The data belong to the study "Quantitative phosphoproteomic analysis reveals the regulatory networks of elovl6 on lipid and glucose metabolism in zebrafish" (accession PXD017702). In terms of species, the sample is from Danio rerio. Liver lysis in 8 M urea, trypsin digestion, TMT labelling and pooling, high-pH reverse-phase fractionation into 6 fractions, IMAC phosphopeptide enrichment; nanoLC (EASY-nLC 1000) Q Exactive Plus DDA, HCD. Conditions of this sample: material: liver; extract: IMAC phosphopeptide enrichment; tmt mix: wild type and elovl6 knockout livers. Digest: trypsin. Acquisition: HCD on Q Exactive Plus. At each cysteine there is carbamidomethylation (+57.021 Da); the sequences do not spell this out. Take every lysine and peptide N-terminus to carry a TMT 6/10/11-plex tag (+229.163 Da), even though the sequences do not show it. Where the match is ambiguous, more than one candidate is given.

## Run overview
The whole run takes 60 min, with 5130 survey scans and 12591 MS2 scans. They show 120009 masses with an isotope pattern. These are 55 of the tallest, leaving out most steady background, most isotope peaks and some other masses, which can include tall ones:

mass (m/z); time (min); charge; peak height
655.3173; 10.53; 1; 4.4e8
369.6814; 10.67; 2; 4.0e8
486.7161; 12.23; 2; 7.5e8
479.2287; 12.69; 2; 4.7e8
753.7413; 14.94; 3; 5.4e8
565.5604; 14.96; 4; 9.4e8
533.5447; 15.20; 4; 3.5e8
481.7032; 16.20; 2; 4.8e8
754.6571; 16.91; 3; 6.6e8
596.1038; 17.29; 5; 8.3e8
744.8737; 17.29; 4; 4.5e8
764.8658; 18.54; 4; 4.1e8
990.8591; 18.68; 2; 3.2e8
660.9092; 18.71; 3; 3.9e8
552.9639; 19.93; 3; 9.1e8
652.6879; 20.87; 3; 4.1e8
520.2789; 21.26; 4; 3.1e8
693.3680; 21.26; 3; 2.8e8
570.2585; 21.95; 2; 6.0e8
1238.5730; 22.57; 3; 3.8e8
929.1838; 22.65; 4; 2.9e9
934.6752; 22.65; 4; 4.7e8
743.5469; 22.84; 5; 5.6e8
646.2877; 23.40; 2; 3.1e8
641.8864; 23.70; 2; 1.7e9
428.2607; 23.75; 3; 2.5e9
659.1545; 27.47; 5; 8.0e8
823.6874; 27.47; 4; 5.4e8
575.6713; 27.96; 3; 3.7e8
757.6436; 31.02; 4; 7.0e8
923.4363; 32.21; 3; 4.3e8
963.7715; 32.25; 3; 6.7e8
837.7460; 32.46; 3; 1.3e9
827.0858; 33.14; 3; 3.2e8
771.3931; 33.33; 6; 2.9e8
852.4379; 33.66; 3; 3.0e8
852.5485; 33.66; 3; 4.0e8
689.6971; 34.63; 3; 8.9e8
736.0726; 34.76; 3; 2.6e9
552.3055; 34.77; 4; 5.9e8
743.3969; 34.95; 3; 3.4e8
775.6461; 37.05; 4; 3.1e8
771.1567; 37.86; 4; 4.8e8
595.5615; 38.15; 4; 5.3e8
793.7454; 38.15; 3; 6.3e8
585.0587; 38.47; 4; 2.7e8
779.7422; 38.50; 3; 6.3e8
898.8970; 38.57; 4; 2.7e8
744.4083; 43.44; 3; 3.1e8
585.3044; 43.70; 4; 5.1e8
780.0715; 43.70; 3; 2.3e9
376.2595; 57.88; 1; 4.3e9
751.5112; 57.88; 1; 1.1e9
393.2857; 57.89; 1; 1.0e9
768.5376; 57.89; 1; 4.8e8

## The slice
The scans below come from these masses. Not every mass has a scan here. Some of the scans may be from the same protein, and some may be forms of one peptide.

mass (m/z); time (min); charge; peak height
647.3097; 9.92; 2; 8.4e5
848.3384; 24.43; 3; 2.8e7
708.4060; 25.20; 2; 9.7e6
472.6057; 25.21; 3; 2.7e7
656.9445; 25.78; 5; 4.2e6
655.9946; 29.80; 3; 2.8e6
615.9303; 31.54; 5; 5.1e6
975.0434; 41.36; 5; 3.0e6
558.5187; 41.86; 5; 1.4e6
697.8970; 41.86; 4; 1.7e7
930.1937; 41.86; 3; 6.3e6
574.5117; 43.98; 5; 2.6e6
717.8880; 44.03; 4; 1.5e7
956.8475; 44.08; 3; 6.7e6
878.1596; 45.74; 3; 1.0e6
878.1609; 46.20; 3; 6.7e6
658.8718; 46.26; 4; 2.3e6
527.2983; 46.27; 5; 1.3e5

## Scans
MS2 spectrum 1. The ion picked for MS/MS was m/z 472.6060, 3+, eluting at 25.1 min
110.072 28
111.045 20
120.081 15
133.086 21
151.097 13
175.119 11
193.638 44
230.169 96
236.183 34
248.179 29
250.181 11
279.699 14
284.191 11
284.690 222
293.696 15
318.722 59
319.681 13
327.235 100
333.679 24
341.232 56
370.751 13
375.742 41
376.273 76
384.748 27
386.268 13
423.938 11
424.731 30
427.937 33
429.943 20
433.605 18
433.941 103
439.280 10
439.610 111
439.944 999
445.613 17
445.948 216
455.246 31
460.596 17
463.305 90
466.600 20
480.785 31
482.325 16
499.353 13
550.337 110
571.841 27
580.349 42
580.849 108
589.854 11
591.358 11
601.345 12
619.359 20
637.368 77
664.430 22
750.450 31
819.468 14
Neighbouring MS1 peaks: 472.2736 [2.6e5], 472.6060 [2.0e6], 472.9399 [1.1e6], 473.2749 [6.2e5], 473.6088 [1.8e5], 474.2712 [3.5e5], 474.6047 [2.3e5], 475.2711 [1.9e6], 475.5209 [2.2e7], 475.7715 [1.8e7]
Plausible peptides: {"RIS[Phospho]ISSSK": 0.95}
Protein: Uncharacterized protein acin1a isoform X1 (acin1a, A0A8M2BIJ9)
Peak identities:
376.273 y1
463.305 y2
550.337 y3
637.368 y4
750.450 y5
386.268 b1
193.638 b1++
499.353 b2
250.181 b2++
333.679 b3++
619.359 y4-H2O
819.468 y6-H3PO4
482.325 b2-NH3
284.690 b3-H3PO4++
341.232 b4-H3PO4++
384.748 b5-H3PO4++
424.731 b5-H2O++
439.944 prec-H3PO4+++
466.600 prec-H2O+++
230.169 tag ion

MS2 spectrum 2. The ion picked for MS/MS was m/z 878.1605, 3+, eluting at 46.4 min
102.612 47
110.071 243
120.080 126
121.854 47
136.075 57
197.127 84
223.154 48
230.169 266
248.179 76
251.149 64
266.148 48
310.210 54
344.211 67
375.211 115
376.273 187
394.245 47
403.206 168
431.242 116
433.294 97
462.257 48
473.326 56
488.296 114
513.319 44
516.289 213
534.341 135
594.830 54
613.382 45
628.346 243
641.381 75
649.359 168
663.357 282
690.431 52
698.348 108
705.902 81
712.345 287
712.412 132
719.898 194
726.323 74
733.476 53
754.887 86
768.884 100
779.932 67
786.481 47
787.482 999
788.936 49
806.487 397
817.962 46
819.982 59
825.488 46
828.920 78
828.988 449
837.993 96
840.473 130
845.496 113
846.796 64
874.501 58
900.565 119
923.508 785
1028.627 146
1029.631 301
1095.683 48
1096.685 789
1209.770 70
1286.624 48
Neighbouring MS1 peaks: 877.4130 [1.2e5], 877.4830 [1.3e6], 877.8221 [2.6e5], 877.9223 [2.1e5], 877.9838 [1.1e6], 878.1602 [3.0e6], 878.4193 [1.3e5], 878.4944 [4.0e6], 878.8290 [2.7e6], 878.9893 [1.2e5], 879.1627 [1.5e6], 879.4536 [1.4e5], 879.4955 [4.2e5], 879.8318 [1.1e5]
Plausible peptides: {"NSPIAQT[Phospho]PPAHLPVIPGVTGK": 0.99}
Protein: Eukaryotic translation initiation factor 4E-binding protein 2 (eif4ebp2, Q6NYL2)
Peak identities:
376.273 y1
433.294 y2
534.341 y3
690.431 y5
787.482 y6
394.245 y6++
900.565 y7
1096.685 y9
1209.770 y10
806.487 y14++
344.211 b1
431.242 b2
641.381 b4
712.412 b5
840.473 b6
1286.624 b10
712.345 b11++
768.884 b12++
923.508 b7-H3PO4
663.357 b11-H3PO4++
719.898 b12-H3PO4++
817.962 b14-H3PO4++
874.501 b15-H3PO4++
613.382 a4
845.496 prec-H3PO4+++
197.127 internal PV
223.154 internal HL-CO
251.149 internal HL
266.148 internal PPA
310.210 internal LPV
403.206 internal PPAH
516.289 internal PPAHL
110.071 imm(H)
230.169 tag ion

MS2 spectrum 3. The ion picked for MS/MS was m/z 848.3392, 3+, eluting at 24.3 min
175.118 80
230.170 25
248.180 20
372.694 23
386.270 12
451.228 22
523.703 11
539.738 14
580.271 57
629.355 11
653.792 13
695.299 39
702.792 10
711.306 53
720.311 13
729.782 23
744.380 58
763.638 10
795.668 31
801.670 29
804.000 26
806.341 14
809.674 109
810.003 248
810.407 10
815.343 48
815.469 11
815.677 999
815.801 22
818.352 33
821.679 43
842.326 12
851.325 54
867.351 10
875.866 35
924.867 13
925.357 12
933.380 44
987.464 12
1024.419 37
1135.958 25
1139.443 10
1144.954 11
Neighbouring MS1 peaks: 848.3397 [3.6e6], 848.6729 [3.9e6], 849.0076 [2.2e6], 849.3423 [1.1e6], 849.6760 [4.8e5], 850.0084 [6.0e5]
Plausible peptides: none found

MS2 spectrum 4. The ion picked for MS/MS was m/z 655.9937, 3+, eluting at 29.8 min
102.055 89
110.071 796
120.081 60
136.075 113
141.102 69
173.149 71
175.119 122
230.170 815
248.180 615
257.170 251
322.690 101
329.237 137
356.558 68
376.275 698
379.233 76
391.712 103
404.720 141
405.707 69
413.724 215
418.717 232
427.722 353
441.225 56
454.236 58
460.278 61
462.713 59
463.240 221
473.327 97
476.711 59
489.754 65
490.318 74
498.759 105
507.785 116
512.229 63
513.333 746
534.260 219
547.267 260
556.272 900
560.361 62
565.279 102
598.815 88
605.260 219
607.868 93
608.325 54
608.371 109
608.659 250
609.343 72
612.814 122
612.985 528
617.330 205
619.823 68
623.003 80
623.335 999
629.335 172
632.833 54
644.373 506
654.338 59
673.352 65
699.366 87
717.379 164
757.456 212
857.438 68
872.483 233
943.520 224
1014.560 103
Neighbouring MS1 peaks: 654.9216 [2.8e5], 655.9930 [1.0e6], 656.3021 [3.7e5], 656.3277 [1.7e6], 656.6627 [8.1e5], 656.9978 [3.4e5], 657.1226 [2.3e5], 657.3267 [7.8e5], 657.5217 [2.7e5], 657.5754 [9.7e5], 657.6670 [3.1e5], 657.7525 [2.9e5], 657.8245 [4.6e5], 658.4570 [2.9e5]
Plausible peptides: {"VMTS[Phospho]SHAADIMHK": 0.65, "VMTSS[Phospho]HAADIMHK": 0.25}
Protein: Ribosomal protein S6 kinase (rps6ka4, A0A8M2BCZ3)
Peak identities, assuming the first:
376.275 y1
513.333 y2
257.170 y2++
644.373 y3
322.690 y3++
757.456 y4
379.233 y4++
872.483 y5
943.520 y6
1014.560 y7
507.785 y7++
619.823 y9++
329.237 b1
460.278 b2
476.711 b6++
512.229 b7++
605.260 b9++
654.338 y10-H3PO4++
717.379 b5-H3PO4
427.722 b6-H3PO4++
463.240 b7-H3PO4++
498.759 b8-H3PO4++
556.272 b9-H3PO4++
612.814 b10-H3PO4++
623.335 prec-H3PO4+++
110.071 imm(H)
230.170 tag ion

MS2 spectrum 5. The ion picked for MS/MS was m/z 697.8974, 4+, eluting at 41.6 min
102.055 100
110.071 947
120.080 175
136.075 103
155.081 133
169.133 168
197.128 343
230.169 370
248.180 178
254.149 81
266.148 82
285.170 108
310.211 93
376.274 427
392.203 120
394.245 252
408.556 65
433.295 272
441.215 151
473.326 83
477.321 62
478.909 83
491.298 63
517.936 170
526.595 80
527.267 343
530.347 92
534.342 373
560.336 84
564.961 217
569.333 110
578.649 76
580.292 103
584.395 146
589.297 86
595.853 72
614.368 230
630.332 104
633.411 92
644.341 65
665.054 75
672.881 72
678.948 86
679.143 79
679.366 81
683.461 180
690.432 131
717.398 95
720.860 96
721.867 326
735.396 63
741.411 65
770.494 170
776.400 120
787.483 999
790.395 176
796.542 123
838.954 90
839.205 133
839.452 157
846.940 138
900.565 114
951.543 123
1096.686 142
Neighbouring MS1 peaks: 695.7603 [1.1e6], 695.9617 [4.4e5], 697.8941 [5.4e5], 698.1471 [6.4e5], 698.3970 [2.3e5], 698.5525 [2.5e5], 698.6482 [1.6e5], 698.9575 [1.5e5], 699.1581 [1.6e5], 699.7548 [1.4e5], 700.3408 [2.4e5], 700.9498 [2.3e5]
Compared with scan 2, the neutral mass is about 156.10 Da heavier. The peaks in common include scan 2's y1, y2, y3, y5, y6, y6++, y7 and y9. Shifted by that mass, divided by the ion's charge: that scan's b11++ to 790.395 (b12++ here), b12++ to 846.940 (b13++ here).
Plausible peptides: {"RNS[Phospho]PIAQTPPAHLPVIPGVTGK": 0.95}
Protein: Eukaryotic translation initiation factor 4E-binding protein 2 (eif4ebp2, Q6NYL2)
Peak identities:
376.274 y1
433.295 y2
534.342 y3
633.411 y4
690.432 y5
787.483 y6
394.245 y6++
900.565 y7
1096.686 y9
614.368 y16+++
589.297 b8++
721.867 b11++
790.395 b12++
527.267 b12+++
846.940 b13++
564.961 b13+++
630.332 b15+++
569.333 b3-H3PO4
285.170 b3-H3PO4++
580.292 b8-H2O++
672.881 b11-H3PO4++
741.411 b12-H3PO4++
155.081 internal PG
169.133 internal PV-CO
197.128 internal PV
254.149 internal PGV
266.148 internal PPA
310.211 internal LPV
110.071 imm(H)
230.169 tag ion

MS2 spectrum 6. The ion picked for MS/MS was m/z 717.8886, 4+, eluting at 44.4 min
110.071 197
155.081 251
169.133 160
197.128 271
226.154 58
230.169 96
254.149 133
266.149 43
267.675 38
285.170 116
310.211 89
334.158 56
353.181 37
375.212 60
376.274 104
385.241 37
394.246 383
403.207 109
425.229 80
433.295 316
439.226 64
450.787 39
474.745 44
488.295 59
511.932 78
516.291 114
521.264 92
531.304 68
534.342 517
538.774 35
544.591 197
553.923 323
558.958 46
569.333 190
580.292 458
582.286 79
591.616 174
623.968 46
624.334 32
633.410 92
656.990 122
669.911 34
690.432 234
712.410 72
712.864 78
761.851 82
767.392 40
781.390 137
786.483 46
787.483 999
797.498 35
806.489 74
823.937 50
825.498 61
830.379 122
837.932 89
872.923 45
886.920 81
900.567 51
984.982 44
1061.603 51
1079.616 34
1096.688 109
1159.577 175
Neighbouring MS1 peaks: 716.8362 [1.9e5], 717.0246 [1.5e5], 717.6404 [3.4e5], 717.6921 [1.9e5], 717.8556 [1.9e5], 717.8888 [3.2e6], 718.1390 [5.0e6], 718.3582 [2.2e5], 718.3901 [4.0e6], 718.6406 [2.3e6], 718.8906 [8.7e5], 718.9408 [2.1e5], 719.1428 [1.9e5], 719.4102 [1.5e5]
Relative to scan 5, the neutral mass is about 79.96 Da heavier. Shared peaks include that scan's y2, y3, y4, y5, y6, y6++, y7 and y9. Moved by the same mass, divided by the ion's charge: that scan's b11++ to 761.851, b12++ to 830.379, b12+++ to 553.923, b13++ to 886.920, b13+++ to 591.616.
Plausible peptides: {"RNS[Phospho]PIAQT[Phospho]PPAHLPVIPGVTGK": 0.99}
Protein: Eukaryotic translation initiation factor 4E-binding protein 2 (eif4ebp2, Q6NYL2)
Peak identities:
376.274 y1
433.295 y2
534.342 y3
267.675 y3++
633.410 y4
690.432 y5
787.483 y6
394.246 y6++
900.567 y7
450.787 y7++
1096.688 y9
806.489 y14++
334.158 b3++
439.226 b5++
474.745 b6++
538.774 b7++
761.851 b11++
830.379 b12++
553.923 b12+++
886.920 b13++
591.616 b13+++
623.968 b14+++
984.982 b15++
656.990 b15+++
385.241 y6-H2O++
569.333 b3-H3PO4
285.170 b3-H3PO4++
1159.577 b8-H3PO4
580.292 b8-H3PO4++
712.864 b11-H3PO4++
781.390 b12-H3PO4++
837.932 b13-H3PO4++
155.081 internal PG
169.133 internal PV-CO
197.128 internal PV
254.149 internal PGV
266.149 internal PPA
310.211 internal LPV
403.207 internal PPAH
516.291 internal PPAHL
110.071 imm(H)
230.169 tag ion

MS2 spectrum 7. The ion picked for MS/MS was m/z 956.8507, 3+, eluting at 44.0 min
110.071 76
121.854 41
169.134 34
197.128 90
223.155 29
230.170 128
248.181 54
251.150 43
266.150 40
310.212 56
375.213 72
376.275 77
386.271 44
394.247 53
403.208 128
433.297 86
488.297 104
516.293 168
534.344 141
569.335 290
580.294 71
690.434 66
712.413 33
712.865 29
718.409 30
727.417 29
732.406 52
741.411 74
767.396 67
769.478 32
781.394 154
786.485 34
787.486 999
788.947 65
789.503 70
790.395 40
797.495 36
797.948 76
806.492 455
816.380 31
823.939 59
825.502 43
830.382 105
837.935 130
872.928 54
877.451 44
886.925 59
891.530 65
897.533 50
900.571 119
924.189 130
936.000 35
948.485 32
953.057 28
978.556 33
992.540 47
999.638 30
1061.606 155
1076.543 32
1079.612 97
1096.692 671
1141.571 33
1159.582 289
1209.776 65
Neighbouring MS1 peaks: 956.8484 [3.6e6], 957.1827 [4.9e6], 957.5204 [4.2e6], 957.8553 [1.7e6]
Same neutral mass as scan 6, at another charge and at about the same time. Recurring here: that scan's y2, y3, y5, y6, y6++, y7, y9 and y14++.
Plausible peptides: {"RNS[Phospho]PIAQT[Phospho]PPAHLPVIPGVTGK": 0.99}
Protein: Eukaryotic translation initiation factor 4E-binding protein 2 (eif4ebp2, Q6NYL2)
Peak identities:
376.275 y1
433.297 y2
534.344 y3
690.434 y5
787.486 y6
394.247 y6++
900.571 y7
999.638 y8
1096.692 y9
1209.776 y10
806.492 y14++
386.271 b1
877.451 b5
948.485 b6
1076.543 b7
830.382 b12++
886.925 b13++
769.478 y6-H2O
569.335 b3-H3PO4
1159.582 b8-H3PO4
580.294 b8-H3PO4++
712.865 b11-H3PO4++
781.394 b12-H3PO4++
837.935 b13-H3PO4++
936.000 b15-H3PO4++
992.540 b16-H3PO4++
924.189 prec-H3PO4+++
169.134 internal PV-CO
197.128 internal PV
223.155 internal HL-CO
251.150 internal HL
266.150 internal PPA
310.212 internal LPV
403.208 internal PPAH
516.293 internal PPAHL
110.071 imm(H)
230.170 tag ion

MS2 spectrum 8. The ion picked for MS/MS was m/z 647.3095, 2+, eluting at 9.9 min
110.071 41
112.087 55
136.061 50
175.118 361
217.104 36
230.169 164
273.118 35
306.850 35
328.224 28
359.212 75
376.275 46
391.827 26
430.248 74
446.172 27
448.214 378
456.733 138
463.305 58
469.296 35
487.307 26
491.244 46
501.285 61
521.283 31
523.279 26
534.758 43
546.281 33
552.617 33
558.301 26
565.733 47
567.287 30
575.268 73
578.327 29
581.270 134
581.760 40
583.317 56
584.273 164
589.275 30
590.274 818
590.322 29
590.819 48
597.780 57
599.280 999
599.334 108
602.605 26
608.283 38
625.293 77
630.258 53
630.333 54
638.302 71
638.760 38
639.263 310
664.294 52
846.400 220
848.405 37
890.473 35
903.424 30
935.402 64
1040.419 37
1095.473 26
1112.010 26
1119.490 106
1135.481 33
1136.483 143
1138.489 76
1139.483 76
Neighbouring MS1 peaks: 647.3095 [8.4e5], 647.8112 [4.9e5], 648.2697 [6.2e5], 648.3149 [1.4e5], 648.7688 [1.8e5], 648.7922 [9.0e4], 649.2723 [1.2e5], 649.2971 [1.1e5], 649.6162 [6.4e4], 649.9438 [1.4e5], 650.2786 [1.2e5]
Plausible peptides: {"EAAETDGTDR": 0.99}
Protein: Uncharacterized protein acin1a isoform X1 (acin1a, A0A8M2BIJ9)
Peak identities:
175.118 y1
448.214 y4
664.294 y6
935.402 y9
359.212 b1
430.248 b2
501.285 b3
630.333 b4
846.400 b6
903.424 b7
1119.490 b9
273.118 y2-NH3
638.302 prec-H2O++
112.087 imm(R-NH3)
230.169 tag ion

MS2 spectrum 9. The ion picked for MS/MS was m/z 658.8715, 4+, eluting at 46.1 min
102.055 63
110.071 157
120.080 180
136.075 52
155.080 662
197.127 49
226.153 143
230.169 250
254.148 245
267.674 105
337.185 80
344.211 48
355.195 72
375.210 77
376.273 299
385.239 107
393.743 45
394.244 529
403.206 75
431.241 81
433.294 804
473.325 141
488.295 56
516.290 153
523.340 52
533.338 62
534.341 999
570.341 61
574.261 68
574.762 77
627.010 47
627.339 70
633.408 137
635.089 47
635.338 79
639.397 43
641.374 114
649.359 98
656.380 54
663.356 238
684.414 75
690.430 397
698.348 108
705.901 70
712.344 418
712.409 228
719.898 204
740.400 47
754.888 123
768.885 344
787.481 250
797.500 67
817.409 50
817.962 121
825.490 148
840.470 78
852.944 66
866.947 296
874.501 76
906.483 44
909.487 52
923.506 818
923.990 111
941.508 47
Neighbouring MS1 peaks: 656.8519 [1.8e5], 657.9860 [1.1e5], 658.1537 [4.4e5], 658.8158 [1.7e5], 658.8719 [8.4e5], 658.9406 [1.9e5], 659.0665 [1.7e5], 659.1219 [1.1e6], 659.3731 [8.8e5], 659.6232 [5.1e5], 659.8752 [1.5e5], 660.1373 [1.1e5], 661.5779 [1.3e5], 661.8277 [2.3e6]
Same neutral mass as scan 2, at another charge and at about the same time. The peaks in common include scan 2's b11++, b12++, y1, y2, y3, y5, y6 and y6++.
Plausible peptides: {"NSPIAQT[Phospho]PPAHLPVIPGVTGK": 0.99}
Protein: Eukaryotic translation initiation factor 4E-binding protein 2 (eif4ebp2, Q6NYL2)
Peak identities:
376.273 y1
433.294 y2
534.341 y3
267.674 y3++
633.408 y4
690.430 y5
787.481 y6
394.244 y6++
344.211 b1
431.241 b2
641.374 b4
712.409 b5
840.470 b6
712.344 b11++
768.885 b12++
817.409 b13++
866.947 b14++
385.239 y6-H2O++
663.356 b11-H3PO4++
719.898 b12-H3PO4++
817.962 b14-H3PO4++
874.501 b15-H3PO4++
684.414 a5
155.080 internal PG
197.127 internal PV
254.148 internal PGV
355.195 internal PGVT
403.206 internal PPAH
516.290 internal PPAHL
110.071 imm(H)
230.169 tag ion

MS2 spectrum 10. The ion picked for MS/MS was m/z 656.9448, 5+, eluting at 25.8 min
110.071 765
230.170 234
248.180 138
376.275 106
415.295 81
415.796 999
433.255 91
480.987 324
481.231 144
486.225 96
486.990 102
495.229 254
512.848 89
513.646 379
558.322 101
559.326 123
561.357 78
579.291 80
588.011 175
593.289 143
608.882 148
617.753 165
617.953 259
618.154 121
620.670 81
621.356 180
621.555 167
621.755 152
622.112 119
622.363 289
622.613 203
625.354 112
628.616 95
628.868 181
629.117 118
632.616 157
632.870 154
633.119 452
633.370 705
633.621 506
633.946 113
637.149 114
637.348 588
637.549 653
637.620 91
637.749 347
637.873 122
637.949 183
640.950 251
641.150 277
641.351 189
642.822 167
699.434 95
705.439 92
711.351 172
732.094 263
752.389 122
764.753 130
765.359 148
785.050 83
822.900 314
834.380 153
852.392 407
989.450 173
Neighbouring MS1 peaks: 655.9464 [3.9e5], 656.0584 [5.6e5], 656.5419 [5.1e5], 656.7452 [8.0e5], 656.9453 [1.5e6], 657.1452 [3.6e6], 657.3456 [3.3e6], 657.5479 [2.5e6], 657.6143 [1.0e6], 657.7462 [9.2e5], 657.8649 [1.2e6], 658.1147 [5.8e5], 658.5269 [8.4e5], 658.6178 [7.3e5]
Plausible peptides: {"DSGEFSHPVVHPGS[Phospho]PKSS[Phospho]PKK": 0.80, "DSGEFSHPVVHPGS[Phospho]PKS[Phospho]SPKK": 0.10, "anything else": 0.10}
Protein: Uncharacterized protein acin1a isoform X1 (acin1a, A0A8M2BIJ9)
Peak identities, assuming the first:
376.275 y1
415.796 y3++
513.646 y7+++
620.670 y10+++
764.753 y14+++
765.359 b5
852.392 b6
989.450 b7
495.229 b7++
593.289 b9++
642.822 b10++
711.351 b11++
834.380 b6-H2O
486.225 b7-H2O++
822.900 b14-H3PO4++
637.348 prec-H3PO4^5
433.255 internal HPVV
110.071 imm(H)
230.170 tag ion
637.549 prec-H3PO4^5 isotope
637.749 prec-H3PO4^5 2nd isotope
637.949 prec-H3PO4^5 3rd isotope

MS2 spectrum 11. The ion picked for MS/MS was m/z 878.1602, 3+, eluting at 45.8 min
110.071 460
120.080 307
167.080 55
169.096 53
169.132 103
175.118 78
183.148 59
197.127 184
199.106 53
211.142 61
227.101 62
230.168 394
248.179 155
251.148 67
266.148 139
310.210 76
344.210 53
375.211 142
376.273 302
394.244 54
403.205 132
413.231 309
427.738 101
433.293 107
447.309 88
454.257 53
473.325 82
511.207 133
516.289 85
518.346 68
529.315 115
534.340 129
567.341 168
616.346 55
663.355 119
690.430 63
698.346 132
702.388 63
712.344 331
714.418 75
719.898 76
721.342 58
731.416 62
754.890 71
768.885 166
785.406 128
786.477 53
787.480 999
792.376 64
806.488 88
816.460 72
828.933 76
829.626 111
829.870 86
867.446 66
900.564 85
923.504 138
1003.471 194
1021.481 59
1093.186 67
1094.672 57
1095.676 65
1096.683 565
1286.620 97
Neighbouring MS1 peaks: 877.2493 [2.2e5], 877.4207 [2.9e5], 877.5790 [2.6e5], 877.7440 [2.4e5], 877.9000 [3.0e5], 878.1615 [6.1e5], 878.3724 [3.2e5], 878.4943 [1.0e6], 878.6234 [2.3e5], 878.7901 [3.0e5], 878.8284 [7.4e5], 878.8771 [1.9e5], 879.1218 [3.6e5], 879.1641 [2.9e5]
Same precursor as scan 2. A modification may sit on another residue here, which would move the fragments between the two sites. The peaks in common include that scan's y2, y3, y5, y6, y6++, y7, y9 and y14++.
Plausible peptides: {"NS[Phospho]PIAQTPPAHLPVIPGVTGK": 0.99}
Protein: Eukaryotic translation initiation factor 4E-binding protein 2 (eif4ebp2, Q6NYL2)
Peak identities:
376.273 y1
433.293 y2
534.340 y3
690.430 y5
787.480 y6
394.244 y6++
900.564 y7
1096.683 y9
806.488 y14++
344.210 b1
511.207 b2
721.342 b4
792.376 b5
1021.481 b7
1286.620 b10
712.344 b11++
768.885 b12++
413.231 b2-H3PO4
1003.471 b7-H2O
663.355 b11-H3PO4++
719.898 b12-H3PO4++
169.096 internal PA
169.132 internal PV-CO
183.148 internal PI-CO
197.127 internal PV
199.106 internal TP
211.142 internal PI
251.148 internal HL
266.148 internal PPA
310.210 internal LPV
403.205 internal PPAH
516.289 internal PPAHL
110.071 imm(H)
230.168 tag ion

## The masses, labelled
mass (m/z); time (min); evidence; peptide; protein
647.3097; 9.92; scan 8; EAAETDGTDR; acin1a
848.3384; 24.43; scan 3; unlabelled; -
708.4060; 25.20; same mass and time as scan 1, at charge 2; RIS[Phospho]ISSSK; acin1a
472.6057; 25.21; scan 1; RIS[Phospho]ISSSK; acin1a
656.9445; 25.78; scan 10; DSGEFSHPVVHPGS[Phospho]PKSS[Phospho]PKK (site uncertain); acin1a
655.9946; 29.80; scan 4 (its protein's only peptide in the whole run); VMTS[Phospho]SHAADIMHK (site uncertain); rps6ka4 (rests on one peptide)
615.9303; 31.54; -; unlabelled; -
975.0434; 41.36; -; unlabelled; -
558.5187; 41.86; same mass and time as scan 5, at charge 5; RNS[Phospho]PIAQTPPAHLPVIPGVTGK; eif4ebp2
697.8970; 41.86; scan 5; RNS[Phospho]PIAQTPPAHLPVIPGVTGK; eif4ebp2
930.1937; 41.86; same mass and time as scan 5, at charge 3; RNS[Phospho]PIAQTPPAHLPVIPGVTGK; eif4ebp2
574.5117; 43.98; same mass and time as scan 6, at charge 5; RNS[Phospho]PIAQT[Phospho]PPAHLPVIPGVTGK; eif4ebp2
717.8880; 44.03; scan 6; RNS[Phospho]PIAQT[Phospho]PPAHLPVIPGVTGK; eif4ebp2
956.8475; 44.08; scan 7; RNS[Phospho]PIAQT[Phospho]PPAHLPVIPGVTGK; eif4ebp2
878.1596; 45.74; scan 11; NS[Phospho]PIAQTPPAHLPVIPGVTGK; eif4ebp2
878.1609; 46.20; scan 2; NSPIAQT[Phospho]PPAHLPVIPGVTGK; eif4ebp2
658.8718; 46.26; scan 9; NSPIAQT[Phospho]PPAHLPVIPGVTGK; eif4ebp2
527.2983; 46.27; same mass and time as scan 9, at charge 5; NSPIAQT[Phospho]PPAHLPVIPGVTGK; eif4ebp2

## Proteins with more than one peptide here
- Scans 1, 8 and 10: 3 peptides of Uncharacterized protein acin1a isoform X1 (acin1a, A0A8M2BIJ9). These scans cover residues 100-109, 1035-1055 and 1387-1394 of its 1911 residues.
- Scans 2, 5, 6, 7, 9 and 11: 2 peptides of Eukaryotic translation initiation factor 4E-binding protein 2 (eif4ebp2, Q6NYL2). These scans cover residues 59-80 of its 113 residues.